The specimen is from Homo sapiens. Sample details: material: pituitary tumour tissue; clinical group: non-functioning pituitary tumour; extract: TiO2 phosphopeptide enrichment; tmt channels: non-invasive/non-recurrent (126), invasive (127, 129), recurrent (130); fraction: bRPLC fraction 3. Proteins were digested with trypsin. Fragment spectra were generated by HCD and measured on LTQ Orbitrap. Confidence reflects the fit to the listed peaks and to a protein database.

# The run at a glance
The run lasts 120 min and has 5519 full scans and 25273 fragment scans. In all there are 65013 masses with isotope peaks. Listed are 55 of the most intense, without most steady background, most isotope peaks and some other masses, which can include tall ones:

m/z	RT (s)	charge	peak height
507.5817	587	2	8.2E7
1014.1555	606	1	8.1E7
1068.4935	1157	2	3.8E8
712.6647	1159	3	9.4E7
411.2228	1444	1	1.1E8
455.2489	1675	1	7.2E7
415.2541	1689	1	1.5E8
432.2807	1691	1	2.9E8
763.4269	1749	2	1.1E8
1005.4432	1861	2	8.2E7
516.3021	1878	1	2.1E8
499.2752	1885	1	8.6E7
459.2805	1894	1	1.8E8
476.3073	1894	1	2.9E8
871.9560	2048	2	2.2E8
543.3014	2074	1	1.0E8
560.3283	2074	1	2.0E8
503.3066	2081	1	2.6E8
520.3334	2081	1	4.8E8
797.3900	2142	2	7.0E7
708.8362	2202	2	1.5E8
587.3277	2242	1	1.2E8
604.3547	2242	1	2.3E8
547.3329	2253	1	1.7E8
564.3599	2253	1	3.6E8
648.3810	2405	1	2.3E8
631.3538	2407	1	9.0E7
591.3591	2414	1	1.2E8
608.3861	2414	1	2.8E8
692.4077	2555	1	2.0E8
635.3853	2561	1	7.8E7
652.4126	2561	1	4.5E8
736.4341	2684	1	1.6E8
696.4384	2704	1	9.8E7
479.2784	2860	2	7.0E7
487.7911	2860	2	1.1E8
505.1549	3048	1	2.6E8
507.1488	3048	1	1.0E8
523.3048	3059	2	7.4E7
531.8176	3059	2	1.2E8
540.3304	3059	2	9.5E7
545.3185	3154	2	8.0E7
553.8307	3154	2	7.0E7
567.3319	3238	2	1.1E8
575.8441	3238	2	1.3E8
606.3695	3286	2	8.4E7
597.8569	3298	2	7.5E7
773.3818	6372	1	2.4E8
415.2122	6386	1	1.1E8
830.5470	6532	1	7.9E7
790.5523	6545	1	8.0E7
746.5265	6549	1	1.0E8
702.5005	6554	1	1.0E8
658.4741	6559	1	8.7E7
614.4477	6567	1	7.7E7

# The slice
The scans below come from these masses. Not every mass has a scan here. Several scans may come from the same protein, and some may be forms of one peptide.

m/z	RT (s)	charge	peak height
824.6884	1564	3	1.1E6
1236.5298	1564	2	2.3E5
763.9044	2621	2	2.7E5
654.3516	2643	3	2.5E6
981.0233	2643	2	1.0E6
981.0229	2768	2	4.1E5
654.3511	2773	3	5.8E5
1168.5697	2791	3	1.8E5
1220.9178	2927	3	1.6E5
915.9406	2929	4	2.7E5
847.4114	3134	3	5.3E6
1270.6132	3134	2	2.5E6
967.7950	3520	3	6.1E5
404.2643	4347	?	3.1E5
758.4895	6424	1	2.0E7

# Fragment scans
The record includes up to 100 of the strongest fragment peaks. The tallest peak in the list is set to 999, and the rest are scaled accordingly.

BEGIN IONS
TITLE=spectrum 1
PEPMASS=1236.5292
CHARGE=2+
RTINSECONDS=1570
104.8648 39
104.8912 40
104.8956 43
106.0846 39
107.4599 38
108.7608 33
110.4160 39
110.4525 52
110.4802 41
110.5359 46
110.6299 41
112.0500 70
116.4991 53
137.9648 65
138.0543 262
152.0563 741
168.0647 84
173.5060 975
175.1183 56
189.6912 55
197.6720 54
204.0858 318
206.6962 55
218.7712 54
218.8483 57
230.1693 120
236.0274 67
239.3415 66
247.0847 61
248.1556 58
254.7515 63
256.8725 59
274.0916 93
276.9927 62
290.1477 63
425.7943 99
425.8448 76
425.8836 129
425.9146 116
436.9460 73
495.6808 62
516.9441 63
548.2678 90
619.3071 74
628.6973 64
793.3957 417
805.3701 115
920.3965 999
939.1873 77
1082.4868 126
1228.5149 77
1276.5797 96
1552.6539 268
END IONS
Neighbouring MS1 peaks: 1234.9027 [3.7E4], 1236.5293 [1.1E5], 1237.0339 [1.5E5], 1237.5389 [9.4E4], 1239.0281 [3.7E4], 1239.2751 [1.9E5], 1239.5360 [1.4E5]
Ions assigned: 920.3965: b7; 793.3957: y7; 1552.6539: y15; 1082.4868: y10; 230.1693: tag ion; 805.3701: b6; 548.2678: b3; 619.3071: b4; 175.1183: y1
Peptide: (+229.16)-AC(+57.02)SAGEDPNGSDSSDSAFQNAR
Confidence: 90%
From: Prickle-like protein 2 (PRICKLE2, Q7Z3G6)

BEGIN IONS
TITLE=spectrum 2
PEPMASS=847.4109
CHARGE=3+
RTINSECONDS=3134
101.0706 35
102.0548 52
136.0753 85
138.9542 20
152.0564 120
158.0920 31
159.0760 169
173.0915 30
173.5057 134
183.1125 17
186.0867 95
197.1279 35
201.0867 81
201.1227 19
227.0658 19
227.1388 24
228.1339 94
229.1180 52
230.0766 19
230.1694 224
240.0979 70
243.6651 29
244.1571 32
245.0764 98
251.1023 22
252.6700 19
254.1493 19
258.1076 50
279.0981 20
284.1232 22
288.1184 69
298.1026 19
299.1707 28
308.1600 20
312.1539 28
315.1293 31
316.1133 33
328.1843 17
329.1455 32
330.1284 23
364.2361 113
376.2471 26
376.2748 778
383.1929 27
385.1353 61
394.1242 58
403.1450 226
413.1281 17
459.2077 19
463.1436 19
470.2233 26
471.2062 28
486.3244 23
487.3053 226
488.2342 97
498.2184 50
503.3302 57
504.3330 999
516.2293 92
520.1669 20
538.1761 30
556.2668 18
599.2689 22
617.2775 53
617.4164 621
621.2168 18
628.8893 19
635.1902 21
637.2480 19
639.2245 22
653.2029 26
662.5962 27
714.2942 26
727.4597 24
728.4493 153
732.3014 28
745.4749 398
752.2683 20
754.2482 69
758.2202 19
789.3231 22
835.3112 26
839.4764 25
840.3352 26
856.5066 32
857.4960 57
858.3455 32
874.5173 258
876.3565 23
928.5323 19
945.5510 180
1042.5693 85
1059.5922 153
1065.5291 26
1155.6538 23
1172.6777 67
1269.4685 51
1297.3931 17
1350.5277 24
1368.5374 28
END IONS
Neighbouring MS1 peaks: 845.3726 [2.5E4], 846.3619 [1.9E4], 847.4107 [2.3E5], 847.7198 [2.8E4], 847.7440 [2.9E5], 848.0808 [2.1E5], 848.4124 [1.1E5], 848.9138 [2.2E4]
Ions assigned: 504.3330: y2; 376.2748: y1; 617.4164: y3; 745.4749: y4; 874.5173: y5; 403.1450: b4; 487.3053: y2-NH3; 230.1694: tag ion; 945.5510: y6; 159.0760: b2; 1059.5922: y7; 728.4493: y4-NH3; 245.0764: ED internal; 488.2342: a5; 186.0867: NA internal; 228.1339: LN internal; 516.2293: b5; 1042.5693: y7-NH3; 136.0753: Imm-Y; 201.0867: AE internal; 240.0979: EQ-H2O internal; 288.1184: b3; 1172.6777: y8; 385.1353: b4-H2O; 394.1242: YDD internal; 857.4960: y5-NH3; 617.2775: b6; 102.0548: Imm-E; 229.1180: DL internal; 1269.4685: b12; 498.2184: b5-H2O; 258.1076: EQ internal; 101.0706: Imm-Q; 316.1133: AED internal; 244.1571: y2-NH3++; 858.3455: b9-H2O; 329.1455: AEQ internal; 856.5066: y5-H2O; 158.0920: NA-CO internal; 315.1293: NAE internal; 173.0915: AE-CO internal; 299.1707: LNA internal; 1368.5374: b13; 732.3014: b7; 714.2942: b7-H2O; 727.4597: y4-H2O; 1350.5277: b13-H2O; 330.1284: DDV internal; 486.3244: y2-H2O; 1155.6538: y8-NH3; 876.3565: b9; 789.3231: b8; 251.1023: SY internal; 599.2689: b6-H2O; 279.0981: YD internal; 298.1026: AED-H2O internal; 928.5323: y6-NH3; 459.2077: EDLT internal; 201.1227: DL-CO internal; 227.0658: ED-H2O internal; 252.6700: y2++; 328.1843: DVL internal
Peptide: SAEDLTDGSYDDVLNAEQLQK(+229.16)
Confidence: 99%
From: Isoform 2 of Armadillo repeat-containing protein 10 (ARMC10, Q8N2F6-2) (or a close relative)

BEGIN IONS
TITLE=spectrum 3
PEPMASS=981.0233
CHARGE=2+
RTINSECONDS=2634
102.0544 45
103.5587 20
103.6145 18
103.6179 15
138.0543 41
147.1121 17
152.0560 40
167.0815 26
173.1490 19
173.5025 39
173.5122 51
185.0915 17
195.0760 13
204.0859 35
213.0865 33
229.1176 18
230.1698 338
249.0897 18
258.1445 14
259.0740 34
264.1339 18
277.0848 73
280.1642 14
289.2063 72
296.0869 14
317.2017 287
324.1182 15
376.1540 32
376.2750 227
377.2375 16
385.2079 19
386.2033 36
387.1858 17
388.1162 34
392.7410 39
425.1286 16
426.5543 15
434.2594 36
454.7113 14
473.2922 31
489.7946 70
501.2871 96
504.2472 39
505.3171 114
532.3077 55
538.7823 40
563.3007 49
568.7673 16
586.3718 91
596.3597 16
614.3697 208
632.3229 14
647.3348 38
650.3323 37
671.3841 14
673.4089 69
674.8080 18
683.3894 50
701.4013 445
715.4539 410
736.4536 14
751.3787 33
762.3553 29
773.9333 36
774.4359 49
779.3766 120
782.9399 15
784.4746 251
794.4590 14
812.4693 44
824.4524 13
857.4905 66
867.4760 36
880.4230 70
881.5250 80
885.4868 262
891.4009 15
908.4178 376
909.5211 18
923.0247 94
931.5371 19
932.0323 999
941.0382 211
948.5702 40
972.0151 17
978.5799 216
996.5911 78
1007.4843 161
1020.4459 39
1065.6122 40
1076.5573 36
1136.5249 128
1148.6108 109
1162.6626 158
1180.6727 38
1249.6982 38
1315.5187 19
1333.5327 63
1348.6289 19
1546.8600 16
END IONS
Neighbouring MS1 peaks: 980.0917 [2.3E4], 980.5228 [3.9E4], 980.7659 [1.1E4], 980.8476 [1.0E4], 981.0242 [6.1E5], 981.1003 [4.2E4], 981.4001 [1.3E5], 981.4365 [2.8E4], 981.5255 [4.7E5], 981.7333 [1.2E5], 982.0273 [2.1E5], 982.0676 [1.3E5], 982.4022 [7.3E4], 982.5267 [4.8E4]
Ions assigned: 932.0323: precursor-H3PO4++; 701.4013: b5; 715.4539: y4; 230.1698: tag ion; 317.2017: b1; 885.4868: b7; 784.4746: y5-H3PO4; 376.2750: y1; 978.5799: y7-H3PO4; 614.3697: b4; 1162.6626: y9-H3PO4; 505.3171: y2; 1148.6108: b10-H3PO4; 501.2871: b3; 586.3718: a4; 881.5250: y6-H3PO4; 289.2063: a1; 489.7946: y7-H3PO4++; 673.4089: a5; 857.4905: a7; 683.3894: b5-H2O; 774.4359: y13-H3PO4++ 13C; 102.0544: Imm-E; 538.7823: y7++; 1065.6122: y8-H3PO4; 1249.6982: y10-H3PO4; 773.9333: y13-H3PO4++; 1076.5573: y7; 867.4760: b7-H2O; 473.2922: a3; 167.0815: PS-H2O internal; 385.2079: PSLS internal; 185.0915: PS internal; 972.0151: precursor-H2O++; 596.3597: b4-H2O; 1546.8600: y13-H3PO4
Peptide: (+229.16)-SPSLSPSPPS(+79.97)PLEK(+229.16)
Confidence: 99%
From: Microtubule-associated protein 1B (MAP1B, P46821)

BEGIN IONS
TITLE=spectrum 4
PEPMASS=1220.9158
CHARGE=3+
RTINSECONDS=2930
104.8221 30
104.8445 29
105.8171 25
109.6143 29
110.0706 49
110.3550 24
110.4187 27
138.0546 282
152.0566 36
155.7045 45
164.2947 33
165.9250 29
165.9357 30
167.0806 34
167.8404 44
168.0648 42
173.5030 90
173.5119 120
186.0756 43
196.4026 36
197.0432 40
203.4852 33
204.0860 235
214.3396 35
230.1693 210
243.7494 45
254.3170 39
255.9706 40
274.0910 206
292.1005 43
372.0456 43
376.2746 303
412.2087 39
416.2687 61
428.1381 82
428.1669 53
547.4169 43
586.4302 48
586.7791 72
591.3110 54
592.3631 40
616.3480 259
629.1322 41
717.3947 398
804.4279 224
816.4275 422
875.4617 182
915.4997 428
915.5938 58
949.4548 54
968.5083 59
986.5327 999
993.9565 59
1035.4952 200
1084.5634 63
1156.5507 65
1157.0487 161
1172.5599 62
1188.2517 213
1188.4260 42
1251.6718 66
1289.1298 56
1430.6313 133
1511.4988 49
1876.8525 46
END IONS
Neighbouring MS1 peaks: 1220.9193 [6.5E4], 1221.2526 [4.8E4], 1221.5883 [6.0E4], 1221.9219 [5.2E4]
Ions assigned: 986.5327: b8; 915.4997: b7; 816.4275: b6; 717.3947: y4; 376.2746: y1; 616.3480: b4; 804.4279: y5; 1188.2517: precursor-H3PO4+++; 230.1693: tag ion; 1035.4952: y7; 875.4617: y6; 1157.0487: y18++ 13C; 1430.6313: y10; 586.7791: y8++; 1251.6718: b11-H3PO4; 1156.5507: y18++; 1172.5599: y8; 416.2687: b2; 993.9565: y15++; 1289.1298: y21-H3PO4++; 110.0706: Imm-H
Peptide: (+229.16)-VSAEAEVAPVS(+79.97)PEVTQEVVEEHC(+57.02)ASPEDK(+229.16)
Confidence: 99%
From: Microtubule-associated protein 1B (MAP1B, P46821)

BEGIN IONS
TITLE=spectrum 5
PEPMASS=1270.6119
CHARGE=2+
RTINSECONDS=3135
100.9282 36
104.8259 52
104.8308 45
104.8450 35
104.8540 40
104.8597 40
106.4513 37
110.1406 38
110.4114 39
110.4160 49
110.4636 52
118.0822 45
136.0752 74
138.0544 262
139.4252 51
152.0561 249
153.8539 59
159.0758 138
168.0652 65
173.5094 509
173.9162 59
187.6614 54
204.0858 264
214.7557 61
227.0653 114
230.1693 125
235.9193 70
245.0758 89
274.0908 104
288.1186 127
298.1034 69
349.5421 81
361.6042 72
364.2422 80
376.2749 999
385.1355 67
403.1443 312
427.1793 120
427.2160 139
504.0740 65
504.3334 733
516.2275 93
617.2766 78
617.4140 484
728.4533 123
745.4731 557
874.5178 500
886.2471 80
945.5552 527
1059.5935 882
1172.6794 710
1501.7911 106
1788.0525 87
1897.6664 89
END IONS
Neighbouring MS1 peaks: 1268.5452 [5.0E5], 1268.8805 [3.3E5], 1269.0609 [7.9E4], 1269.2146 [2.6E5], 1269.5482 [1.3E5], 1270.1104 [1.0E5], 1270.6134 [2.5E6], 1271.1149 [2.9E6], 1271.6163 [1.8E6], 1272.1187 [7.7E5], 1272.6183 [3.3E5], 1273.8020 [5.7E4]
The same neutral mass as scan 2, at another charge and at about the same time. Recurring here: scan 2's y1, y2, y3, y4, y5, y6, y7 and y8.
Ions assigned: 376.2749: y1; 1059.5935: y7; 504.3334: y2; 1172.6794: y8; 745.4731: y4; 945.5552: y6; 874.5178: y5; 617.4140: y3; 403.1443: b4; 159.0758: b2; 288.1186: b3; 230.1693: tag ion; 728.4533: y4-NH3; 227.0653: ED-H2O internal; 1501.7911: y11; 516.2275: b5; 245.0758: ED internal; 617.2766: b6; 136.0752: Imm-Y; 385.1355: b4-H2O
Peptide: SAEDLTDGSYDDVLNAEQLQK(+229.16)
Confidence: 99%
From: Isoform 2 of Armadillo repeat-containing protein 10 (ARMC10, Q8N2F6-2) (or a close relative)

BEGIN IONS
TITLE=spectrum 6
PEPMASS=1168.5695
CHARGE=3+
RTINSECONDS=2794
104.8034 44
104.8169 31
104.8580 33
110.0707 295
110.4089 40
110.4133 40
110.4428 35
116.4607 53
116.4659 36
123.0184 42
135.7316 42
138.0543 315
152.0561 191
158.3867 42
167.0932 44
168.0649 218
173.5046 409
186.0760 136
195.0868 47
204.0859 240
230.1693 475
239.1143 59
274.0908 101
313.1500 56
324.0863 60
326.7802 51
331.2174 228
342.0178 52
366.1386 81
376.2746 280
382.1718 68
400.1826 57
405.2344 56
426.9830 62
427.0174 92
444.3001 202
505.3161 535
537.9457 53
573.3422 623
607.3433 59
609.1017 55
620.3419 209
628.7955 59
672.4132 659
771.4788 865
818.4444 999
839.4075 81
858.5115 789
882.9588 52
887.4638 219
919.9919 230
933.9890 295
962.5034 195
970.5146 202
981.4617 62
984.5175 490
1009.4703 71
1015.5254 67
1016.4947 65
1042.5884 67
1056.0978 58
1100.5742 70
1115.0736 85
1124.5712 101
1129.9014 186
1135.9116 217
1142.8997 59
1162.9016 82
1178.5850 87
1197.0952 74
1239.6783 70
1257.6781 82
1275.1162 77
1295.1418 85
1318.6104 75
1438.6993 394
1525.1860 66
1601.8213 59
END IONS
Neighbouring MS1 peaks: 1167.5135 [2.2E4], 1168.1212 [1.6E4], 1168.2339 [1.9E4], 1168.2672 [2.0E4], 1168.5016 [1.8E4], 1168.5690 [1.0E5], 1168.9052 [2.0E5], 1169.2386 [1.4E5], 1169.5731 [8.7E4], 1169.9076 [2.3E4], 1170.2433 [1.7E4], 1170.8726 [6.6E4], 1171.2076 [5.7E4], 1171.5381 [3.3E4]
Ions assigned: 818.4444: y5; 771.4788: b5; 858.5115: b6; 672.4132: b4; 573.3422: b3; 505.3161: y2; 984.5175: b18++; 230.1693: tag ion; 1438.6993: y10-H3PO4; 933.9890: b17++; 110.0707: Imm-H; 376.2746: y1; 331.2174: b1; 887.4638: y6-H3PO4; 1135.9116: precursor-H3PO4+++; 620.3419: y3; 444.3001: b2; 1178.5850: y8-H3PO4; 1162.9016: precursor-NH3+++; 1257.6781: b10; 1239.6783: b10-H2O; 1015.5254: y7-H3PO4; 1042.5884: b8; 239.1143: HT internal; 400.1826: SPSQ internal; 313.1500: PSQ internal; 195.0868: GH internal; 167.0932: GH-CO internal
Peptide: (+229.16)-TLEVVSPSQSVTGSAGHTPYYQS(+79.97)PTDEK(+229.16)
Confidence: 99%
From: Microtubule-associated protein 1B (MAP1B, P46821)

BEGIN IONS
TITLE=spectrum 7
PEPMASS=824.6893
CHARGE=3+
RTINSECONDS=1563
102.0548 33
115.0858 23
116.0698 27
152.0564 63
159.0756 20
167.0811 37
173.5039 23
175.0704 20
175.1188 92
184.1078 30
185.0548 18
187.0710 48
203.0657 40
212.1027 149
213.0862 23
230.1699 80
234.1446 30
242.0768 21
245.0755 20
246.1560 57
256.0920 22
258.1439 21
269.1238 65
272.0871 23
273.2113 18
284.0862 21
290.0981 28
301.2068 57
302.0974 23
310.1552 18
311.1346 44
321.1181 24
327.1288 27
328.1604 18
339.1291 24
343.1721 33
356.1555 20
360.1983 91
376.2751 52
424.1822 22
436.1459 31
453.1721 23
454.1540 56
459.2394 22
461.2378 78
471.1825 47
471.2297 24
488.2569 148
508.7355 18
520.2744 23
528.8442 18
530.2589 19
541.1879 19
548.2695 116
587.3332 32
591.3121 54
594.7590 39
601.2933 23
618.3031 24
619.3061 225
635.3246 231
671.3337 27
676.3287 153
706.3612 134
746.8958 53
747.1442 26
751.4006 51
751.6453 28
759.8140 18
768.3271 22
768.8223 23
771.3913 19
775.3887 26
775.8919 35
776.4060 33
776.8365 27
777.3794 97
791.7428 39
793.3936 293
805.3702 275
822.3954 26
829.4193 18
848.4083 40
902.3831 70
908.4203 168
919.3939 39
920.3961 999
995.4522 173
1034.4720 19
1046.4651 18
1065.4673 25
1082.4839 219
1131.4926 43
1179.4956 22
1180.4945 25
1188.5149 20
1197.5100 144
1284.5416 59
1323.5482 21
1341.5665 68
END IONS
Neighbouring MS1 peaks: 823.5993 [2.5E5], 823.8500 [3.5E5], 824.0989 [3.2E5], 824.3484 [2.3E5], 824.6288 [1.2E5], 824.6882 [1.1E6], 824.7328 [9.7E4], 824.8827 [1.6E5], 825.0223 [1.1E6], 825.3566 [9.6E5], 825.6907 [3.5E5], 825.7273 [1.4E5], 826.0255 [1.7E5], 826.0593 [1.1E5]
Same neutral mass as scan 1, in a different charge state and at about the same time. Recurring here: scan 1's b3, b4, b6, b7, y1, y7 and y10.
Ions assigned: 920.3961: b7; 793.3936: y7; 805.3702: b6; 635.3246: y5; 619.3061: b4; 1082.4839: y10; 995.4522: y9; 908.4203: y8; 676.3287: b5; 212.1027: PN internal; 488.2569: y4; 1197.5100: y11; 706.3612: y6; 548.2695: b3; 777.3794: a6; 175.1188: y1; 360.1983: y3; 230.1699: tag ion; 461.2378: b2; 902.3831: b7-H2O; 1341.5665: y13; 269.1238: PNG internal; 1284.5416: y12; 301.2068: b1; 246.1560: y2; 591.3121: a4; 187.0710: GE internal; 471.1825: PNGSD internal; 1131.4926: b9; 203.0657: SD internal; 343.1721: y3-NH3; 102.0548: Imm-E; 184.1078: PN-CO internal; 290.0981: SDS internal; 776.8365: y15++; 327.1288: DPN internal; 775.3887: y7-H2O; 1065.4673: y10-NH3; 1180.4945: y11-NH3; 618.3031: y5-NH3; 471.2297: y4-NH3; 213.0862: DP internal; 302.0974: GED internal; 272.0871: SDS-H2O internal; 601.2933: b4-H2O; 520.2744: a3; 768.8223: y15-NH3++ 13C; 1179.4956: y11-H2O; 768.3271: y15-NH3++; 284.0862: GED-H2O internal; 1323.5482: y13-H2O; 159.0756: SA internal; 175.0704: SS internal; 356.1555: PNGS internal; 245.0755: ED internal; 1188.5149: b10; 530.2589: b3-H2O; 273.2113: a1; 185.0548: SD-H2O internal
Peptide: (+229.16)-AC(+57.02)SAGEDPNGSDSSDSAFQNAR
Confidence: 99%
From: Prickle-like protein 2 (PRICKLE2, Q7Z3G6)

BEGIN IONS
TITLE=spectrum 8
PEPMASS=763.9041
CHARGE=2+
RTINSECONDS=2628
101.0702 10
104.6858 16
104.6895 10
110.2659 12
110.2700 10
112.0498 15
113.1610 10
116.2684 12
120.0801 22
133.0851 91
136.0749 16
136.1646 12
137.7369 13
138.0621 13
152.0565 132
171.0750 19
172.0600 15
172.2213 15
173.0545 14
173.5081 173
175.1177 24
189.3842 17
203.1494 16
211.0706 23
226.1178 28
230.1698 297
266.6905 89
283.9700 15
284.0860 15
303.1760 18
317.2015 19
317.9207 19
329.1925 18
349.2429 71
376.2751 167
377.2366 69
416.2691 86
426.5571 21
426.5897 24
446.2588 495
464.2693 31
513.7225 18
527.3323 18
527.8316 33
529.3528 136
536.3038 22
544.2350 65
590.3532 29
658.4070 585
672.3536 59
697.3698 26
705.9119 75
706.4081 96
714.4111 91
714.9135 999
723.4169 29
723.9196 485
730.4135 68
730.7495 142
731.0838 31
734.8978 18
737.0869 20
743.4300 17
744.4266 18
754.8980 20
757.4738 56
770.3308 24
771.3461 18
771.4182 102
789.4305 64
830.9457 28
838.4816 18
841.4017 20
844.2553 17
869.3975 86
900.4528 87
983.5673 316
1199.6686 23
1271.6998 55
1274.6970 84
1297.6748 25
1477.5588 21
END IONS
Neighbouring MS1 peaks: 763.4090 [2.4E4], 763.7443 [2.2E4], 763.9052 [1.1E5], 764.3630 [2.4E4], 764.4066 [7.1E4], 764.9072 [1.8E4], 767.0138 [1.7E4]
Ions assigned: 714.9135: precursor-H3PO4++; 658.4070: y4; 446.2588: b2-H3PO4; 983.5673: y7; 230.1698: tag ion; 376.2751: y1; 771.4182: b5-H3PO4; 869.3975: b5; 349.2429: a1; 377.2366: b1; 544.2350: b2; 672.3536: b4-H3PO4; 757.4738: y5; 770.3308: b4; 120.0801: Imm-F; 754.8980: precursor-H2O++; 841.4017: a5; 101.0702: Imm-Q
Peptide: (+229.16)-FS(+79.97)PEVPGQK(+229.16)
Confidence: 98%
From: Microtubule-associated protein 1B (MAP1B, P46821)

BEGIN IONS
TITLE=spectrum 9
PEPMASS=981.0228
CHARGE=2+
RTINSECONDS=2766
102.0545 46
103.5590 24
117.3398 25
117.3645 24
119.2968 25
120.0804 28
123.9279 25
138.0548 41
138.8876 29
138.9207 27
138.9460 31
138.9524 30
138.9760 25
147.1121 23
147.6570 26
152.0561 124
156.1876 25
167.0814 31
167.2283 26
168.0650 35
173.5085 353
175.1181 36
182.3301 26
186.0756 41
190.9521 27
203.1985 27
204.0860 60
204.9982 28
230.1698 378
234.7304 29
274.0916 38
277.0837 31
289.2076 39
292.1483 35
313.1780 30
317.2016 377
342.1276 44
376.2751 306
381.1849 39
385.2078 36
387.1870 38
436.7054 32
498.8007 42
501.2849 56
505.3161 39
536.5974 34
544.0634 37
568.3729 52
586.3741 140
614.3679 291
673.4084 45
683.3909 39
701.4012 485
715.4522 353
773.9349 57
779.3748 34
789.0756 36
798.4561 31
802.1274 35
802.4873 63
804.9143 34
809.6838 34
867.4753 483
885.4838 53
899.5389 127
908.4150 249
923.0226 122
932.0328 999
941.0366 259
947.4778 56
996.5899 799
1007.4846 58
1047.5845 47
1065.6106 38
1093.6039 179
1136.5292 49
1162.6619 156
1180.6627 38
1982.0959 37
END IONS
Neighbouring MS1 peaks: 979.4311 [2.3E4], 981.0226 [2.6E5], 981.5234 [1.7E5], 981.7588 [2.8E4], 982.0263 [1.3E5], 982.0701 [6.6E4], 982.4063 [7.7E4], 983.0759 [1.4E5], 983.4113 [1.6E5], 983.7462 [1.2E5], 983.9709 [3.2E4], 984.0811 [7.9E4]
Same precursor as scan 3, but 2 min later. A modification may sit on another residue here, which would move the fragments between the two sites. The peaks in common include scan 3's b1, b3, b4, b5, y1, y2 and y4.
Ions assigned: 932.0328: precursor-H3PO4++; 996.5899: y7; 701.4012: b5; 867.4753: b7-H3PO4; 230.1698: tag ion; 317.2016: b1; 715.4522: y4; 376.2751: y1; 614.3679: b4; 1162.6619: y9-H3PO4; 586.3741: a4; 899.5389: y6; 802.4873: y5; 773.9349: y13-H3PO4++; 501.2849: b3; 102.0545: Imm-E; 673.4084: a5; 498.8007: y7++; 683.3909: b5-H2O; 289.2076: a1; 505.3161: y2; 1065.6106: y8-H3PO4; 385.2078: PSLS internal; 798.4561: b6
Peptide: (+229.16)-SPSLSPS(+79.97)PPSPLEK(+229.16)
Confidence: 99%
From: Microtubule-associated protein 1B (MAP1B, P46821)

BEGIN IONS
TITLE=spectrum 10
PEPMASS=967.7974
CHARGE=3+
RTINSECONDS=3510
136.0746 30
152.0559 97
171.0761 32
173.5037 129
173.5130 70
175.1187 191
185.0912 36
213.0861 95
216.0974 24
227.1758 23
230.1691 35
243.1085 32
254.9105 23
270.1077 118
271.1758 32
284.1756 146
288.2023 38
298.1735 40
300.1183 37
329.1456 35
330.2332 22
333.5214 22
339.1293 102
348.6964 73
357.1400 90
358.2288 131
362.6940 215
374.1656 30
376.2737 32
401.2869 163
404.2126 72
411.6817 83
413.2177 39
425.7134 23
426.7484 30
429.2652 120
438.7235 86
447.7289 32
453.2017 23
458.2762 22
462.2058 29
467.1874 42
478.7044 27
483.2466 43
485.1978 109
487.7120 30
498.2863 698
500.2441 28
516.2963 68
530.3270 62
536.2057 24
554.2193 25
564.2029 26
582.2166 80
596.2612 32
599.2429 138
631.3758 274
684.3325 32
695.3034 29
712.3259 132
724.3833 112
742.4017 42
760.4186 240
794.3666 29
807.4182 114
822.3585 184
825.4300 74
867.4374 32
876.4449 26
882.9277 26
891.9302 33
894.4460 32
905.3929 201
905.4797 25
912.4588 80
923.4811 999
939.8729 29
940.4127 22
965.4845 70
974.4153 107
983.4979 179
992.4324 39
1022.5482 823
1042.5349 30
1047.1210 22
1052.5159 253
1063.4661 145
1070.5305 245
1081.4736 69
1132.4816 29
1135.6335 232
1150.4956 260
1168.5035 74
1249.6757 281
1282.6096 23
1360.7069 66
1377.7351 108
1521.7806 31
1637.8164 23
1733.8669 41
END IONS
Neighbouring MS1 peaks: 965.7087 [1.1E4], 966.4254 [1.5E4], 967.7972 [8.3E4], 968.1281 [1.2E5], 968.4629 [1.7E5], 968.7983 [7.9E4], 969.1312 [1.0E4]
Ions assigned: 923.4811: y7; 1022.5482: y8; 498.2863: b3-H3PO4; 1249.6757: y10; 631.3758: y5; 1150.4956: b9-H2O; 1070.5305: b9-H3PO4; 760.4186: y6; 1135.6335: y9; 905.3929: b6-H2O; 175.1187: y1; 822.3585: b5; 983.4979: b8-H3PO4; 401.2869: y3; 1063.4661: b8-H2O; 599.2429: PDGSQN internal; 358.2288: b1; 429.2652: b2; 270.1077: PDG internal; 724.3833: b5-H3PO4; 485.1978: PDGSQ internal; 1377.7351: y11; 213.0861: PD internal; 357.1400: SPDG internal; 912.4588: b7-H3PO4; 1168.5035: b9; 825.4300: b6-H3PO4; 1081.4736: b8; 1360.7069: y11-NH3; 530.3270: y4; 742.4017: y6-H2O; 1733.8669: y15; 992.4324: b7-H2O; 288.2023: y2; 300.1183: SPD internal; 185.0912: SP internal; 230.1691: tag ion; 243.1085: QN internal; 596.2612: b3; 867.4374: y15++; 271.1758: y2-NH3; 1521.7806: y13; 136.0746: Imm-Y; 794.3666: a5; 216.0974: SQ internal; 1282.6096: b11-H3PO4; 227.1758: LL internal; 330.2332: a1
Peptide: (+229.16)-QAS(+79.97)PETSASPDGSQNLVYETELLR
Confidence: 99%
From: Golgin subfamily B member 1 (GOLGB1, Q14789)

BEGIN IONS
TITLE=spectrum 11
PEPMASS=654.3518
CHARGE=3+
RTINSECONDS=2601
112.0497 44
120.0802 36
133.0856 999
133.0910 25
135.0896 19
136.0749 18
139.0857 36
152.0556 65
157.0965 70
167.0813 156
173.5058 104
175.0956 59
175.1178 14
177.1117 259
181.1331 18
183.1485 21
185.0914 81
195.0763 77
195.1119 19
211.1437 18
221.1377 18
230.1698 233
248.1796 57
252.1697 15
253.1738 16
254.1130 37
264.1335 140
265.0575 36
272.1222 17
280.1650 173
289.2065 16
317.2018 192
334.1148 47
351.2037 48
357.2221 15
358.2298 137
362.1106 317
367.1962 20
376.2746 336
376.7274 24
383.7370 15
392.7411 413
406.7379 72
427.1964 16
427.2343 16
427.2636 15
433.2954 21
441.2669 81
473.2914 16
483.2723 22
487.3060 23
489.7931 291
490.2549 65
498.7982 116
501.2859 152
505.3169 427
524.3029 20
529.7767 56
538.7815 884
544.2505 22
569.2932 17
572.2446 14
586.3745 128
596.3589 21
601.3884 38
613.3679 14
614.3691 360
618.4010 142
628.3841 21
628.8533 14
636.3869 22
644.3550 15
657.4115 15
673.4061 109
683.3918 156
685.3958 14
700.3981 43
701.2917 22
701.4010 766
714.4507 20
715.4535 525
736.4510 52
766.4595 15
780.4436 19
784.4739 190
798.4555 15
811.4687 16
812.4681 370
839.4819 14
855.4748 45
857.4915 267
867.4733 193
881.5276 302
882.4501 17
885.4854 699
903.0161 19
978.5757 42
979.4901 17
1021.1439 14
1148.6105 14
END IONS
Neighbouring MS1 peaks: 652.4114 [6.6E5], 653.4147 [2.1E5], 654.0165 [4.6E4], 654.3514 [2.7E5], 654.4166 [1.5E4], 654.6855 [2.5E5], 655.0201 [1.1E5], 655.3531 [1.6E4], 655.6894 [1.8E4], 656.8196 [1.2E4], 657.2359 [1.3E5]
Same neutral mass as scan 3, at another charge. Recurring here: scan 3's b3, b4, b5, b7, y1, y2, y4 and y7++.
Ions assigned: 538.7815: y7++; 701.4010: b5; 885.4854: b7; 715.4535: y4; 505.3169: y2; 392.7411: y5-H3PO4++; 614.3691: b4; 376.2746: y1; 362.1106: PPS(+79.97) internal; 881.5276: y6-H3PO4; 489.7931: y7-H3PO4++; 857.4915: a7; 230.1698: tag ion; 867.4733: b7-H2O; 317.2018: b1; 784.4739: y5-H3PO4; 167.0813: PS-H2O internal; 683.3918: b5-H2O; 501.2859: b3; 618.4010: y3; 358.2298: y4++; 586.3745: a4; 673.4061: a5; 185.0914: PS internal; 441.2669: y6-H3PO4++; 157.0965: PS-CO internal; 490.2549: y6++; 529.7767: y7-H2O++; 978.5757: y7-H3PO4; 254.1130: SPS-H2O internal; 265.0575: PS(+79.97) internal; 487.3060: y2-H2O; 701.2917: PPS(+79.97)PLE internal; 483.2723: b3-H2O; 596.3589: b4-H2O; 183.1485: PL-CO internal; 780.4436: b6-H2O; 195.1119: PP internal; 211.1437: PL internal; 272.1222: SPS internal; 569.2932: PSLSPS internal; 882.4501: y5; 289.2065: a1; 473.2914: a3; 798.4555: b6; 572.2446: PPS(+79.97)PL internal; 1148.6105: b10-H3PO4
Peptide: (+229.16)-SPSLSPSPPS(+79.97)PLEK(+229.16)
Confidence: 99%
From: Microtubule-associated protein 1B (MAP1B, P46821)

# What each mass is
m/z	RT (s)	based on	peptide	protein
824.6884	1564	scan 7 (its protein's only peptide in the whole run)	(+229.16)-AC(+57.02)SAGEDPNGSDSSDSAFQNAR	PRICKLE2 (rests on one peptide)
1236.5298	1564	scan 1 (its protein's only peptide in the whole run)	(+229.16)-AC(+57.02)SAGEDPNGSDSSDSAFQNAR	PRICKLE2 (rests on one peptide)
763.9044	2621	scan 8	(+229.16)-FS(+79.97)PEVPGQK(+229.16)	MAP1B
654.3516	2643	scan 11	(+229.16)-SPSLSPSPPS(+79.97)PLEK(+229.16)	MAP1B
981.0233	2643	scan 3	(+229.16)-SPSLSPSPPS(+79.97)PLEK(+229.16)	MAP1B
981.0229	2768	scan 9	(+229.16)-SPSLSPS(+79.97)PPSPLEK(+229.16)	MAP1B
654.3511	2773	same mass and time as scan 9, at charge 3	(+229.16)-SPSLSPS(+79.97)PPSPLEK(+229.16)	MAP1B
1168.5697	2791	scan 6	(+229.16)-TLEVVSPSQSVTGSAGHTPYYQS(+79.97)PTDEK(+229.16)	MAP1B
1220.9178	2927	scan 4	(+229.16)-VSAEAEVAPVS(+79.97)PEVTQEVVEEHC(+57.02)ASPEDK(+229.16)	MAP1B
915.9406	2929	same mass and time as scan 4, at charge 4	(+229.16)-VSAEAEVAPVS(+79.97)PEVTQEVVEEHC(+57.02)ASPEDK(+229.16)	MAP1B
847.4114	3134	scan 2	SAEDLTDGSYDDVLNAEQLQK(+229.16)	ARMC10 (or a close relative)
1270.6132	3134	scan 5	SAEDLTDGSYDDVLNAEQLQK(+229.16)	ARMC10 (or a close relative)
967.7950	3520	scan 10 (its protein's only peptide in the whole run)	(+229.16)-QAS(+79.97)PETSASPDGSQNLVYETELLR	GOLGB1 (rests on one peptide)
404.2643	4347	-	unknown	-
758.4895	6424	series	probably a PEG-type polymer or detergent, in a series 44.026 Da apart in neutral mass	-

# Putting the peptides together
- Scans 3, 4, 6, 8, 9 and 11: 4 peptides of Microtubule-associated protein 1B (MAP1B, P46821). These scans cover residues 90-98, 1256-1269 and 1288-1344 of its 2468 residues.